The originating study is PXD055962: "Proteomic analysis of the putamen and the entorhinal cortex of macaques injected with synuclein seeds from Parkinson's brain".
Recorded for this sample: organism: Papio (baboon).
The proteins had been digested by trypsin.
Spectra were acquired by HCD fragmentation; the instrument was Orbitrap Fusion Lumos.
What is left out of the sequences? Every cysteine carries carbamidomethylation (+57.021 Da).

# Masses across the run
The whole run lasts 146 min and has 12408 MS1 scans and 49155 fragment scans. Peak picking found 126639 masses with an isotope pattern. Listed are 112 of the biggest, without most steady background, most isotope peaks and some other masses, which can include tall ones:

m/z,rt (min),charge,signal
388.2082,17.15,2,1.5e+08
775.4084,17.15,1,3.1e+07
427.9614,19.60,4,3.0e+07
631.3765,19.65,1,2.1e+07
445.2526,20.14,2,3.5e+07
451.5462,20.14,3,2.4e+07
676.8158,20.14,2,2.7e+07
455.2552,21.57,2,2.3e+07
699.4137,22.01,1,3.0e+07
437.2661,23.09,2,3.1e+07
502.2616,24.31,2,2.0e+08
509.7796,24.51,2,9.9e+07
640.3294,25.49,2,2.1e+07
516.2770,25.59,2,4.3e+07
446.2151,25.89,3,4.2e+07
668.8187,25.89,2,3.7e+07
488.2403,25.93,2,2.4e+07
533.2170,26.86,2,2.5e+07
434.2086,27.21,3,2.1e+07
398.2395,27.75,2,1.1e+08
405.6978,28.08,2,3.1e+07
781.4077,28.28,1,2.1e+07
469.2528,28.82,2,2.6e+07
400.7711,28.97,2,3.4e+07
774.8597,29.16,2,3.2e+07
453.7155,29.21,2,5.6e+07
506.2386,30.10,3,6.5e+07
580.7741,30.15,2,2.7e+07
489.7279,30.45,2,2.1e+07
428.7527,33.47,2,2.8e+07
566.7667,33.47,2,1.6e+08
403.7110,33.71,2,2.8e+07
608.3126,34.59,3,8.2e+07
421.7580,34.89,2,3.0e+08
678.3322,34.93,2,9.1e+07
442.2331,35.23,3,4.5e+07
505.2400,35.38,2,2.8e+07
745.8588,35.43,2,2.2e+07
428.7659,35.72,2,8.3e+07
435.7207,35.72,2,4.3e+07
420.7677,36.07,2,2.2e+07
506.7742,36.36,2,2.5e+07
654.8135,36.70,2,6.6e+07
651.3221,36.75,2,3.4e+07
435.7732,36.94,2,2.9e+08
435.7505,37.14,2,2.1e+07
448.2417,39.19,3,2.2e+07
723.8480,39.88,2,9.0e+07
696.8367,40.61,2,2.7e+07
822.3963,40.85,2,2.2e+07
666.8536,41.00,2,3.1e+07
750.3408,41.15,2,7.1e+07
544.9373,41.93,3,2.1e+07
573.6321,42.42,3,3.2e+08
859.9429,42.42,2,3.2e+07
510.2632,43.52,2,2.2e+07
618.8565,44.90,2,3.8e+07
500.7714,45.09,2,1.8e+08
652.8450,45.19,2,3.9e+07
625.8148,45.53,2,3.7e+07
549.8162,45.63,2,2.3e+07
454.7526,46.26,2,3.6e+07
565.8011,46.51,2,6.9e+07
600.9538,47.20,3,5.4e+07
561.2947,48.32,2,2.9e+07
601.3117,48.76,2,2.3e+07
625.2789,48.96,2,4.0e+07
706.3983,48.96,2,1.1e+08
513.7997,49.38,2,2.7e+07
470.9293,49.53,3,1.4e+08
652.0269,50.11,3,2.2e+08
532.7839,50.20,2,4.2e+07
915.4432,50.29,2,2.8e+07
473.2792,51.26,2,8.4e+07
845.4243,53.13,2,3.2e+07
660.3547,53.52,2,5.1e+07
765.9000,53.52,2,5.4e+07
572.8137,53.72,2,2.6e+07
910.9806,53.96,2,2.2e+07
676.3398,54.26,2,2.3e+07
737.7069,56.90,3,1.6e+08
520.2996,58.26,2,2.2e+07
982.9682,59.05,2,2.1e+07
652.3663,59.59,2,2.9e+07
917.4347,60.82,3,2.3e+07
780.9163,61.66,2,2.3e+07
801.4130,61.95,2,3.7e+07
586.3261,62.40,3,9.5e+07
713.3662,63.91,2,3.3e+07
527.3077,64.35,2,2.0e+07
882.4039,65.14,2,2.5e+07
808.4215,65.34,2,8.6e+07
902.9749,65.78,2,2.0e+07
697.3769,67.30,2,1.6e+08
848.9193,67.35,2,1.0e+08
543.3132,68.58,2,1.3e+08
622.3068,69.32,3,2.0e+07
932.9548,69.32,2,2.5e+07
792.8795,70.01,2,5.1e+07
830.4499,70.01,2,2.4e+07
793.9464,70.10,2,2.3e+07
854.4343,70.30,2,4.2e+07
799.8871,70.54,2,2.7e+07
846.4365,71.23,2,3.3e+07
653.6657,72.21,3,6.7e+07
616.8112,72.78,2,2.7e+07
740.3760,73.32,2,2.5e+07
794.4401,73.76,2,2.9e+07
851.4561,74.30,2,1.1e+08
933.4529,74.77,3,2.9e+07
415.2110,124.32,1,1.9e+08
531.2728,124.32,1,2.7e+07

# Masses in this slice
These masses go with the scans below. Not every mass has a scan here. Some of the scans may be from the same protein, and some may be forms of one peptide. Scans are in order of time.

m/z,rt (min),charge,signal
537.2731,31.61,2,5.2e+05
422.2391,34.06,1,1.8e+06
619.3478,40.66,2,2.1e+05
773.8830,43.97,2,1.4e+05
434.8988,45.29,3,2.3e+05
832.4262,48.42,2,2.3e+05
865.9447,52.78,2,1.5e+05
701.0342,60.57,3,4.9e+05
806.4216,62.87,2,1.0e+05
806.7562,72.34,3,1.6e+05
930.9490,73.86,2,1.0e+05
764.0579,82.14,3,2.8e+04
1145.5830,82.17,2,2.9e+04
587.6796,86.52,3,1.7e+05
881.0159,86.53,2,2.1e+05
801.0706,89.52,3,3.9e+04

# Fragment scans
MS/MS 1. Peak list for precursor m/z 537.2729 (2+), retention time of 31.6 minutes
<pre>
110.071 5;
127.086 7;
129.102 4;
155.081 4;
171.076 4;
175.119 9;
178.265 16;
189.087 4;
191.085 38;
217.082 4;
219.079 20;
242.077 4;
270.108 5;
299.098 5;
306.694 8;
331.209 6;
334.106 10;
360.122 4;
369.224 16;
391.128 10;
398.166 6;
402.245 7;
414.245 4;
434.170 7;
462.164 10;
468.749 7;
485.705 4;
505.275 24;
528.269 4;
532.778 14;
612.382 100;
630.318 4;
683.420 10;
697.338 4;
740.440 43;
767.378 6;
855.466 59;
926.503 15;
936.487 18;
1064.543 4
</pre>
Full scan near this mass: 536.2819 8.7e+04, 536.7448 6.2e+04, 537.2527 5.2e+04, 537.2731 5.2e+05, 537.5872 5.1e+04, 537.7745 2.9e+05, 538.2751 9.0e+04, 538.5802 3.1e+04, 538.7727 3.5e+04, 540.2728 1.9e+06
Candidate peptides: {"M[Oxidation]ADGAPLAGVR": "very strong"}
Source protein: Synaptic vesicle glycoprotein 2A (SV2A, A0A096NYL0, Papio anubis)
Interpreted peaks:
<pre>
110.071 5 unknown;
127.086 7 unknown;
129.102 4 unknown;
155.081 4 b2-CH4SO;
171.076 4 unknown;
175.119 9 y1;
178.265 16 unknown;
189.087 4 unknown;
191.085 38 a2;
217.082 4 unknown;
219.079 20 b2;
242.077 4 unknown;
270.108 5 b3-CH4SO;
299.098 5 unknown;
306.694 8 y6++;
331.209 6 y3;
334.106 10 b3;
360.122 4 unknown;
369.224 16 unknown;
391.128 10 b4;
398.166 6 b5-CH4SO;
402.245 7 y4;
414.245 4 unknown;
434.170 7 a5;
462.164 10 b5;
468.749 7 unknown;
485.705 4 unknown;
505.275 24 p-CH4SO++;
528.269 4 p-H2O++;
532.778 14 unknown;
612.382 100 y6;
630.318 4 unknown;
683.420 10 y7;
697.338 4 unknown;
740.440 43 y8;
767.378 6 unknown;
855.466 59 y9;
926.503 15 y10;
936.487 18 unknown;
1064.543 4 unknown
</pre>

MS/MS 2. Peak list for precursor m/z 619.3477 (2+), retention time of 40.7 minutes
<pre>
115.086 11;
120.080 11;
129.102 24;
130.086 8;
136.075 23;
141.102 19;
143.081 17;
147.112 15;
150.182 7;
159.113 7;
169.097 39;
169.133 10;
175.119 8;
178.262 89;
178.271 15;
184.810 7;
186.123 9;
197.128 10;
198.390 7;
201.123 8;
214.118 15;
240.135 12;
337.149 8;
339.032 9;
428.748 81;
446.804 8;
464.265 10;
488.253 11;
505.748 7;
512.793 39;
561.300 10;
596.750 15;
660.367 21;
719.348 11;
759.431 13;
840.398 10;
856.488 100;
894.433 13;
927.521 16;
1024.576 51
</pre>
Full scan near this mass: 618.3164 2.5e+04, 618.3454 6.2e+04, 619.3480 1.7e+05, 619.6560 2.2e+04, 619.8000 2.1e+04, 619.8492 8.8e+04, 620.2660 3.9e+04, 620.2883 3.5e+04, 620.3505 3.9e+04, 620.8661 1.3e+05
Candidate peptides: {"AAAPAPVVEAVSR": "very strong"}
Source protein: Calpastatin (A0A096MLW8, Papio anubis)
Interpreted peaks:
<pre>
115.086 11 a2;
120.080 11 unknown;
129.102 24 unknown;
130.086 8 unknown;
136.075 23 unknown;
141.102 19 int AP-CO;
143.081 17 b2;
147.112 15 unknown;
150.182 7 unknown;
159.113 7 unknown;
169.097 39 int AP;
169.133 10 int PV-CO;
175.119 8 y1;
178.262 89 unknown;
178.271 15 unknown;
184.810 7 unknown;
186.123 9 a3;
197.128 10 int PV;
198.390 7 unknown;
201.123 8 unknown;
214.118 15 b3;
240.135 12 int AAP;
337.149 8 unknown;
339.032 9 unknown;
428.748 81 y8++;
446.804 8 unknown;
464.265 10 y9++;
488.253 11 unknown;
505.748 7 unknown;
512.793 39 y10++;
561.300 10 y5;
596.750 15 unknown;
660.367 21 y6;
719.348 11 unknown;
759.431 13 y7;
840.398 10 unknown;
856.488 100 y8;
894.433 13 unknown;
927.521 16 y9;
1024.576 51 y10
</pre>

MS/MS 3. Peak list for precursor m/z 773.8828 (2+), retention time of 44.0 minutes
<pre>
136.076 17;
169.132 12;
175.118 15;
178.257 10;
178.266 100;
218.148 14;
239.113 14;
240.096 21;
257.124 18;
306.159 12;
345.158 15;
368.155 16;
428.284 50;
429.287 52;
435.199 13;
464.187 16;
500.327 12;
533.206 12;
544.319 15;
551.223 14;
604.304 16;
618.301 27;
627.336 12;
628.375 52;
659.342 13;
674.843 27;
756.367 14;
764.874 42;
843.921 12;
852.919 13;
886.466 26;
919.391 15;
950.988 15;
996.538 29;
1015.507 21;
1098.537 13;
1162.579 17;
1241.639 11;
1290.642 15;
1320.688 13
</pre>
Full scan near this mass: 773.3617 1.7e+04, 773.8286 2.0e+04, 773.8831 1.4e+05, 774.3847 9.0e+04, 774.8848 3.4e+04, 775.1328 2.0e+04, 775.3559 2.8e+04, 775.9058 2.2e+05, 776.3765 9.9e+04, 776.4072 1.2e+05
Candidate peptides: {"QQQFENLDQQLR": "strong"}
Interpreted peaks:
<pre>
136.076 17 unknown;
169.132 12 unknown;
175.118 15 y1;
178.257 10 unknown;
178.266 100 unknown;
218.148 14 unknown;
239.113 14 b2-H2O;
240.096 21 b2-NH3;
257.124 18 b2;
306.159 12 unknown;
345.158 15 unknown;
368.155 16 b3-NH3;
428.284 50 unknown;
429.287 52 unknown;
435.199 13 unknown;
464.187 16 unknown;
500.327 12 unknown;
533.206 12 unknown;
544.319 15 y4;
551.223 14 unknown;
604.304 16 unknown;
618.301 27 unknown;
627.336 12 unknown;
628.375 52 unknown;
659.342 13 y5;
674.843 27 unknown;
756.367 14 unknown;
764.874 42 p-H2O++;
843.921 12 unknown;
852.919 13 unknown;
886.466 26 y7;
919.391 15 unknown;
950.988 15 unknown;
996.538 29 unknown;
1015.507 21 y8;
1098.537 13 unknown;
1162.579 17 y9;
1241.639 11 unknown;
1290.642 15 y10;
1320.688 13 unknown
</pre>

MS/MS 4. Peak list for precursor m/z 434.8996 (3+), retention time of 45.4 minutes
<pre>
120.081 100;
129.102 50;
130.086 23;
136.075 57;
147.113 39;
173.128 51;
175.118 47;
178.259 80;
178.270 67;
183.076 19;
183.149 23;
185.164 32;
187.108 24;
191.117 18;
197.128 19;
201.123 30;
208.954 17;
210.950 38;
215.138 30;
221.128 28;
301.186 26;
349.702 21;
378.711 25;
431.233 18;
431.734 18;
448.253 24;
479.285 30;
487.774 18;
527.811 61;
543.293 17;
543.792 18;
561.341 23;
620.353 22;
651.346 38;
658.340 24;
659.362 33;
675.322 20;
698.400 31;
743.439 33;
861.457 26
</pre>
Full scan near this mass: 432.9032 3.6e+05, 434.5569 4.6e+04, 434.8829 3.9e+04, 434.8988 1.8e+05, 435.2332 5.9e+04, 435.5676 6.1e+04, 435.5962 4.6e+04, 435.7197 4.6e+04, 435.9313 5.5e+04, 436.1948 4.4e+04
Candidate peptides: {"AQEIYHLFGPK": "very strong"}
Source protein: Aspartoacylase (ASPA, A0A096P2D8, Papio anubis)
Interpreted peaks:
<pre>
120.081 100 imm. F;
129.102 50 y1-H2O;
130.086 23 y1-NH3;
136.075 57 imm. Y;
147.113 39 y1;
173.128 51 unknown;
175.118 47 unknown;
178.259 80 unknown;
178.270 67 unknown;
183.076 19 b2-NH3;
183.149 23 unknown;
185.164 32 unknown;
187.108 24 unknown;
191.117 18 unknown;
197.128 19 unknown;
201.123 30 unknown;
208.954 17 unknown;
210.950 38 unknown;
215.138 30 unknown;
221.128 28 unknown;
301.186 26 y3;
349.702 21 y6++;
378.711 25 unknown;
431.233 18 y7++;
431.734 18 y7++ 13C;
448.253 24 y4;
479.285 30 unknown;
487.774 18 y8++;
527.811 61 unknown;
543.293 17 y9-H2O++;
543.792 18 y9-H2O++ 13C;
561.341 23 y5;
620.353 22 unknown;
651.346 38 unknown;
658.340 24 unknown;
659.362 33 unknown;
675.322 20 unknown;
698.400 31 y6;
743.439 33 unknown;
861.457 26 y7
</pre>

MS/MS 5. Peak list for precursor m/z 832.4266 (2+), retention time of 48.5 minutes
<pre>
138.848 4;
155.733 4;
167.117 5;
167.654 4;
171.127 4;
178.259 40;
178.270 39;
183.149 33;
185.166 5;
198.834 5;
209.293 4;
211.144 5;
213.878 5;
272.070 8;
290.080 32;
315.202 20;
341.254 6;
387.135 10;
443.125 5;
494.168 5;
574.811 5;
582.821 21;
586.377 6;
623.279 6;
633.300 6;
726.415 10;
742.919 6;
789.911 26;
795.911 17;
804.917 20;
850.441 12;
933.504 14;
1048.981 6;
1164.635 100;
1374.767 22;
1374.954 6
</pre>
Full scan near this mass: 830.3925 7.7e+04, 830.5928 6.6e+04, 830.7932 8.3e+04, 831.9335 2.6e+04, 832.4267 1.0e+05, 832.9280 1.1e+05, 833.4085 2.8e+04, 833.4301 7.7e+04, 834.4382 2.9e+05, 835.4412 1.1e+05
Candidate peptides: {"ECPIPNVQNSPIPAK": "strong"}
Source protein: AP2-associated protein kinase 1 (AAK1, A0A096NY24, Papio anubis)
Interpreted peaks:
<pre>
138.848 4 unknown;
155.733 4 unknown;
167.117 5 unknown;
167.654 4 unknown;
171.127 4 unknown;
178.259 40 unknown;
178.270 39 unknown;
183.149 33 int PI-CO;
185.166 5 unknown;
198.834 5 unknown;
209.293 4 unknown;
211.144 5 int PI;
213.878 5 unknown;
272.070 8 b2-H2O;
290.080 32 b2;
315.202 20 y3;
341.254 6 unknown;
387.135 10 b3;
443.125 5 unknown;
494.168 5 unknown;
574.811 5 unknown;
582.821 21 y11++;
586.377 6 unknown;
623.279 6 unknown;
633.300 6 unknown;
726.415 10 y7;
742.919 6 unknown;
789.911 26 unknown;
795.911 17 unknown;
804.917 20 unknown;
850.441 12 unknown;
933.504 14 unknown;
1048.981 6 unknown;
1164.635 100 y11;
1374.767 22 y13;
1374.954 6 unknown
</pre>

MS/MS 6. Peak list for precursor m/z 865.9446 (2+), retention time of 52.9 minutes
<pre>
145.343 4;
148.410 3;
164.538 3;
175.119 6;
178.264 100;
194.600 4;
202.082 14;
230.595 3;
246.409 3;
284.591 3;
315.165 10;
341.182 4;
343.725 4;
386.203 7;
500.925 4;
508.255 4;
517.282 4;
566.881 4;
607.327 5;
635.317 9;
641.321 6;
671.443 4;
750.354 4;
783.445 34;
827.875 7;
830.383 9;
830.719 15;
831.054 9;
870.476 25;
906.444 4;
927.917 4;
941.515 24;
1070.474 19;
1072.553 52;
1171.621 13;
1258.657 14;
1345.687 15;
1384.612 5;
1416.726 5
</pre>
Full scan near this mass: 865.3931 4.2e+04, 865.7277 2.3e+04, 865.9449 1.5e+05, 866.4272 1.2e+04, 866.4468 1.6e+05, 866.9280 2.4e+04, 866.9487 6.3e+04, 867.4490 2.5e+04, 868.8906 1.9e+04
Candidate peptides: {"SNIASSVMASPGGLNAVR": "very strong"}
Source protein: Anillin (ANLN, A0A096NQT4, Papio anubis)
Interpreted peaks:
<pre>
145.343 4 unknown;
148.410 3 unknown;
164.538 3 unknown;
175.119 6 y1;
178.264 100 unknown;
194.600 4 unknown;
202.082 14 b2;
230.595 3 unknown;
246.409 3 unknown;
284.591 3 unknown;
315.165 10 b3;
341.182 4 unknown;
343.725 4 unknown;
386.203 7 b4;
500.925 4 unknown;
508.255 4 unknown;
517.282 4 unknown;
566.881 4 unknown;
607.327 5 unknown;
635.317 9 unknown;
641.321 6 b7-H2O;
671.443 4 unknown;
750.354 4 unknown;
783.445 34 y8;
827.875 7 unknown;
830.383 9 unknown;
830.719 15 unknown;
831.054 9 unknown;
870.476 25 y9;
906.444 4 unknown;
927.917 4 unknown;
941.515 24 y10;
1070.474 19 unknown;
1072.553 52 y11;
1171.621 13 y12;
1258.657 14 y13;
1345.687 15 y14;
1384.612 5 unknown;
1416.726 5 y15
</pre>

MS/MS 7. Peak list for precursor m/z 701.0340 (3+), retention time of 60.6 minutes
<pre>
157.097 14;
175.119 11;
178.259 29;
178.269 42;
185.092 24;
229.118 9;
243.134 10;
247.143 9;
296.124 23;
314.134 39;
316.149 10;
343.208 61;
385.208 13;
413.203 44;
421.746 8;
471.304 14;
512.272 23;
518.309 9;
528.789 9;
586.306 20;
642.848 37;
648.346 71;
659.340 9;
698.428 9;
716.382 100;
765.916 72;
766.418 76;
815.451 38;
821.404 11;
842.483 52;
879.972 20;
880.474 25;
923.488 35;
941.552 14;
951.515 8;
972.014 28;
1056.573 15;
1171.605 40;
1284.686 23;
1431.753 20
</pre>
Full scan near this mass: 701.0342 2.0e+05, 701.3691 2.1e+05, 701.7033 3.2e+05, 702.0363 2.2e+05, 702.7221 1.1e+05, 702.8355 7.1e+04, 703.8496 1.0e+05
Candidate peptides: {"ASPSEVVFLDDVGSNLKPAR": "very strong"}
Source protein: Bifunctional epoxide hydrolase 2 (EPHX2, A0A096NDX1, Papio anubis)
Interpreted peaks:
<pre>
157.097 14 int VG;
175.119 11 y1;
178.259 29 unknown;
178.269 42 unknown;
185.092 24 int SP;
229.118 9 int EV;
243.134 10 unknown;
247.143 9 int VF;
296.124 23 int PSE-H2O;
314.134 39 int PSE;
316.149 10 int SEV;
343.208 61 y3;
385.208 13 unknown;
413.203 44 int PSEV;
421.746 8 y8++;
471.304 14 y4;
512.272 23 int PSEVV;
518.309 9 unknown;
528.789 9 y10++;
586.306 20 y11++;
642.848 37 y12++;
648.346 71 y18+++;
659.340 9 int PSEVVF;
698.428 9 y6;
716.382 100 y13++;
765.916 72 y14++;
766.418 76 y14++ 13C;
815.451 38 y15++;
821.404 11 unknown;
842.483 52 y8;
879.972 20 y16++;
880.474 25 y16++ 13C;
923.488 35 y17++;
941.552 14 y9;
951.515 8 unknown;
972.014 28 y18++;
1056.573 15 y10;
1171.605 40 y11;
1284.686 23 y12;
1431.753 20 y13
</pre>

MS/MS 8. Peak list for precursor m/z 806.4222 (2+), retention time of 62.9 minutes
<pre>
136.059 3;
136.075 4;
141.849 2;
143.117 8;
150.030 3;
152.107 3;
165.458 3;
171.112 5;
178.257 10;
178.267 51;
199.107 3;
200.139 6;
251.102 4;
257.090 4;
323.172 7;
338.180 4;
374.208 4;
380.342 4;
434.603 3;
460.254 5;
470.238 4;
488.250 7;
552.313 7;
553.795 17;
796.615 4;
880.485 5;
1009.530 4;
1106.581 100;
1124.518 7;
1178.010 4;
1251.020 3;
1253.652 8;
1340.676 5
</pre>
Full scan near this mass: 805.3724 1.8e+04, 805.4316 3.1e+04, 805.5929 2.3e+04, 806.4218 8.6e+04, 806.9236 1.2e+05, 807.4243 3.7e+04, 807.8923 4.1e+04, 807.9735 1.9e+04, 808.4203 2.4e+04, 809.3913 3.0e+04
Candidate peptides: {"GLTSFPENTIITYR": "very strong"}
Source protein: Complement decay-accelerating factor (CD55, A0A2I3LDB2, Papio anubis)
Interpreted peaks:
<pre>
136.059 3 unknown;
136.075 4 imm. Y;
141.849 2 unknown;
143.117 8 a2;
150.030 3 unknown;
152.107 3 unknown;
165.458 3 unknown;
171.112 5 b2;
178.257 10 unknown;
178.267 51 unknown;
199.107 3 unknown;
200.139 6 unknown;
251.102 4 unknown;
257.090 4 unknown;
323.172 7 unknown;
338.180 4 y2;
374.208 4 unknown;
380.342 4 unknown;
434.603 3 unknown;
460.254 5 unknown;
470.238 4 unknown;
488.250 7 b5-H2O;
552.313 7 y4;
553.795 17 y9++;
796.615 4 unknown;
880.485 5 y7;
1009.530 4 y8;
1106.581 100 y9;
1124.518 7 unknown;
1178.010 4 unknown;
1251.020 3 unknown;
1253.652 8 y10;
1340.676 5 y11
</pre>

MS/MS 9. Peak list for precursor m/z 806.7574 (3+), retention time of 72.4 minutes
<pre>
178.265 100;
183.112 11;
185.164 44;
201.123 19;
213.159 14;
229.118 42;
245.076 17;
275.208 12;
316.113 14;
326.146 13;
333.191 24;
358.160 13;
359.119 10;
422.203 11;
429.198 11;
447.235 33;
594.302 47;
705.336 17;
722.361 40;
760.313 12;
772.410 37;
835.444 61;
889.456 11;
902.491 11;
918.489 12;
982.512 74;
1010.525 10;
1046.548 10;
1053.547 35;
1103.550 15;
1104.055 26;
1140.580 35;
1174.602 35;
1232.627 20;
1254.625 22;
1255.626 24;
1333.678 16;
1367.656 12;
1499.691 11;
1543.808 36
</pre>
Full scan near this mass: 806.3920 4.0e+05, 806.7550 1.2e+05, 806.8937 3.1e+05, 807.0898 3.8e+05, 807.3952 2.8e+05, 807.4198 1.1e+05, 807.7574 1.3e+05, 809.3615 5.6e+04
Candidate peptides: {"VLGEEISFPLTGCLGQVVEDKK": "strong"}
Source protein: Phosphodiesterase (PDE2A, A0A2I3MVC2, Papio anubis)
Interpreted peaks:
<pre>
178.265 100 unknown;
183.112 11 unknown;
185.164 44 a2;
201.123 19 unknown;
213.159 14 b2;
229.118 42 unknown;
245.076 17 unknown;
275.208 12 y2;
316.113 14 int GEE;
326.146 13 unknown;
333.191 24 unknown;
358.160 13 unknown;
359.119 10 unknown;
422.203 11 unknown;
429.198 11 int LGEE;
447.235 33 unknown;
594.302 47 unknown;
705.336 17 unknown;
722.361 40 unknown;
760.313 12 unknown;
772.410 37 y14++;
835.444 61 unknown;
889.456 11 y16++;
902.491 11 y8;
918.489 12 unknown;
982.512 74 unknown;
1010.525 10 y18++;
1046.548 10 unknown;
1053.547 35 unknown;
1103.550 15 y20++;
1104.055 26 y20++ 13C;
1140.580 35 unknown;
1174.602 35 unknown;
1232.627 20 y11;
1254.625 22 unknown;
1255.626 24 unknown;
1333.678 16 y12;
1367.656 12 unknown;
1499.691 11 unknown;
1543.808 36 y14
</pre>

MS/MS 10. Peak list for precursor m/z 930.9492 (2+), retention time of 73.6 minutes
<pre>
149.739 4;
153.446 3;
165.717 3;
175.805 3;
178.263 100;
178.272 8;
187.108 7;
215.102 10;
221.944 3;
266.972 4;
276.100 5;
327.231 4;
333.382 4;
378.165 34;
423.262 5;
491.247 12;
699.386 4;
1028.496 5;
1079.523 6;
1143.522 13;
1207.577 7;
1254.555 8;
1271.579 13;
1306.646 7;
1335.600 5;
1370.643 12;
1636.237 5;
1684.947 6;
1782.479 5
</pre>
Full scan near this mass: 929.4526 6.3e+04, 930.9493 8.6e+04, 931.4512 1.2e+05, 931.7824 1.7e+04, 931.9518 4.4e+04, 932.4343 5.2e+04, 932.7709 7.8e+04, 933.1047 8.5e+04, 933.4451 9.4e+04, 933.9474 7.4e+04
Candidate peptides: {"DVYIVQDLM[Oxidation]ETDLYK": "very strong"}
Source protein: Mitogen-activated protein kinase (MAPK1, A0A2I3LQV7, Papio anubis)
Interpreted peaks:
<pre>
149.739 4 unknown;
153.446 3 unknown;
165.717 3 unknown;
175.805 3 unknown;
178.263 100 unknown;
178.272 8 unknown;
187.108 7 a2;
215.102 10 b2;
221.944 3 unknown;
266.972 4 unknown;
276.100 5 unknown;
327.231 4 unknown;
333.382 4 unknown;
378.165 34 b3;
423.262 5 y3;
491.247 12 b4;
699.386 4 unknown;
1028.496 5 y8;
1079.523 6 y9-CH4SO;
1143.522 13 y9;
1207.577 7 y10-CH4SO;
1254.555 8 y10-NH3;
1271.579 13 y10;
1306.646 7 y11-CH4SO;
1335.600 5 unknown;
1370.643 12 y11;
1636.237 5 unknown;
1684.947 6 unknown;
1782.479 5 unknown
</pre>

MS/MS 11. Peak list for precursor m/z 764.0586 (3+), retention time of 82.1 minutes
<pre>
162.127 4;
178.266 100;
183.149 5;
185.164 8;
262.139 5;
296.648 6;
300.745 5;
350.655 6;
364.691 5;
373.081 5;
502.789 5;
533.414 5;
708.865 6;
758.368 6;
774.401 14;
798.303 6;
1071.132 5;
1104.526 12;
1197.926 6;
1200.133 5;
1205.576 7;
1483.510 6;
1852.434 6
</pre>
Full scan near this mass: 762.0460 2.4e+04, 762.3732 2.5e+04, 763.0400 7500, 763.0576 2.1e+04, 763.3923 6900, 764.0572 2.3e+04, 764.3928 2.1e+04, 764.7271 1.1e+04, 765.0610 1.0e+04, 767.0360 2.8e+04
Against scan 9, the neutral mass is about 128.10 Da lighter. Moved by the same mass: that scan's y8 to 774.40 (y7 here), y11 to 1104.53 (y10 here), y12 to 1205.58 (y11 here).
Candidate peptides: {"VLGEEISFPLTGCLGQVVEDK": "weak"}
Source protein: Phosphodiesterase (PDE2A, A0A2I3MVC2, Papio anubis), if the peptide is right
Interpreted peaks:
<pre>
162.127 4 unknown;
178.266 100 unknown;
183.149 5 unknown;
185.164 8 a2;
262.139 5 y2;
296.648 6 unknown;
300.745 5 unknown;
350.655 6 unknown;
364.691 5 unknown;
373.081 5 unknown;
502.789 5 unknown;
533.414 5 unknown;
708.865 6 unknown;
758.368 6 unknown;
774.401 14 y7;
798.303 6 unknown;
1071.132 5 unknown;
1104.526 12 y10;
1197.926 6 unknown;
1200.133 5 unknown;
1205.576 7 y11;
1483.510 6 unknown;
1852.434 6 unknown
</pre>

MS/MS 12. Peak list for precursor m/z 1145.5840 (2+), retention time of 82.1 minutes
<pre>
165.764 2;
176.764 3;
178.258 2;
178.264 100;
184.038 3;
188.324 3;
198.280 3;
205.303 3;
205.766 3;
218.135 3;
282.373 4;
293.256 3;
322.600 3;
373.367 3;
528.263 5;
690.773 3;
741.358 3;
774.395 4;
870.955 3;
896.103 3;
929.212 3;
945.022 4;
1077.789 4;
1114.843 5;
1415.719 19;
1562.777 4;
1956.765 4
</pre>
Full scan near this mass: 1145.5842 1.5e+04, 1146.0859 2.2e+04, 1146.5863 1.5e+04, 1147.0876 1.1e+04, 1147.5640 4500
Candidate peptides: {"VLGEEISFPLTGCLGQVVEDK": "weak"}
Source protein: Phosphodiesterase (PDE2A, A0A2I3MVC2, Papio anubis), if the peptide is right
Interpreted peaks:
<pre>
165.764 2 unknown;
176.764 3 unknown;
178.258 2 unknown;
178.264 100 unknown;
184.038 3 unknown;
188.324 3 unknown;
198.280 3 unknown;
205.303 3 unknown;
205.766 3 unknown;
218.135 3 unknown;
282.373 4 unknown;
293.256 3 unknown;
322.600 3 unknown;
373.367 3 unknown;
528.263 5 b5;
690.773 3 unknown;
741.358 3 unknown;
774.395 4 y7;
870.955 3 unknown;
896.103 3 unknown;
929.212 3 unknown;
945.022 4 unknown;
1077.789 4 unknown;
1114.843 5 unknown;
1415.719 19 y13;
1562.777 4 y14;
1956.765 4 unknown
</pre>

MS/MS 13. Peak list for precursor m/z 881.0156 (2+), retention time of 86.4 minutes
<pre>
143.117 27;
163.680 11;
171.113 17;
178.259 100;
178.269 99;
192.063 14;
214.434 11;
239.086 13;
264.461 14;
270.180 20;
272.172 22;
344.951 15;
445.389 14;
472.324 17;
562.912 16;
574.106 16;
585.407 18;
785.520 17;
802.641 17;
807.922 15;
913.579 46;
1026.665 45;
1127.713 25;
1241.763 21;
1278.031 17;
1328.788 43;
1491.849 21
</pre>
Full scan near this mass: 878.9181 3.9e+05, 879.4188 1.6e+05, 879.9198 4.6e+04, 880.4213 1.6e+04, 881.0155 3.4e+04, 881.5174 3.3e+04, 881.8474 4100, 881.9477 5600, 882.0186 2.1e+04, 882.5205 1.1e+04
Candidate peptides: {"AVVYSNTIQSIIAIIR": "very strong"}
Source protein: Guanine nucleotide-binding protein G(i) subunit alpha-1 (GNAI1, A0A096MZM0, Papio anubis)
Interpreted peaks:
<pre>
143.117 27 a2;
163.680 11 unknown;
171.113 17 b2;
178.259 100 unknown;
178.269 99 unknown;
192.063 14 unknown;
214.434 11 unknown;
239.086 13 unknown;
264.461 14 unknown;
270.180 20 b3;
272.172 22 unknown;
344.951 15 unknown;
445.389 14 unknown;
472.324 17 y4;
562.912 16 unknown;
574.106 16 unknown;
585.407 18 y5;
785.520 17 y7;
802.641 17 unknown;
807.922 15 unknown;
913.579 46 y8;
1026.665 45 y9;
1127.713 25 y10;
1241.763 21 y11;
1278.031 17 unknown;
1328.788 43 y12;
1491.849 21 y13
</pre>

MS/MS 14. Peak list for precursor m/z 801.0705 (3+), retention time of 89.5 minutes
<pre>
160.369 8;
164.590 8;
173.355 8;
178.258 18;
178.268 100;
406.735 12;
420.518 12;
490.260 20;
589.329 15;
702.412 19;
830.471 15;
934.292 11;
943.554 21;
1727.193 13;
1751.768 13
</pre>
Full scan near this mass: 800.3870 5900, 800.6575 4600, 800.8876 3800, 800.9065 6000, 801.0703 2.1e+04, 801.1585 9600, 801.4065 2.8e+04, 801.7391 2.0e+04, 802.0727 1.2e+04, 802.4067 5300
Candidate peptides: {"ELDLSNNCLGDAGVLQLVESVR": "weak"}
Source protein: Ribonuclease inhibitor (RNH1, A0A096N7M0, Papio anubis), if the peptide is right
Interpreted peaks:
<pre>
160.369 8 unknown;
164.590 8 unknown;
173.355 8 unknown;
178.258 18 unknown;
178.268 100 unknown;
406.735 12 y7-H2O++;
420.518 12 unknown;
490.260 20 y4;
589.329 15 y5;
702.412 19 y6;
830.471 15 y7;
934.292 11 unknown;
943.554 21 y8;
1727.193 13 unknown;
1751.768 13 unknown
</pre>

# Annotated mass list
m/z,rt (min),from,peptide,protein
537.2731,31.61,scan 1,M[Oxidation]ADGAPLAGVR,SV2A
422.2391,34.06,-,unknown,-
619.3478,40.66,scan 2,AAAPAPVVEAVSR,Calpastatin (A0A096MLW8)
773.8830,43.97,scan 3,QQQFENLDQQLR,-
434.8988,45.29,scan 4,AQEIYHLFGPK,ASPA
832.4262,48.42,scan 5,ECPIPNVQNSPIPAK,AAK1
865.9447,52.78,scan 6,SNIASSVMASPGGLNAVR,ANLN
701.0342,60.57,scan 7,ASPSEVVFLDDVGSNLKPAR,EPHX2
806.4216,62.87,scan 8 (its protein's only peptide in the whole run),GLTSFPENTIITYR,CD55 (rests on one peptide)
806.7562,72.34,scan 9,VLGEEISFPLTGCLGQVVEDKK,PDE2A
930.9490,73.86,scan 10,DVYIVQDLM[Oxidation]ETDLYK,MAPK1
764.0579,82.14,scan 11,VLGEEISFPLTGCLGQVVEDK (uncertain),"PDE2A, if the peptide is right"
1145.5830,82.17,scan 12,VLGEEISFPLTGCLGQVVEDK (uncertain),"PDE2A, if the peptide is right"
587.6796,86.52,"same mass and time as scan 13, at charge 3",AVVYSNTIQSIIAIIR,GNAI1
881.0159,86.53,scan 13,AVVYSNTIQSIIAIIR,GNAI1
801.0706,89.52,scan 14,ELDLSNNCLGDAGVLQLVESVR (uncertain),"RNH1, if the peptide is right"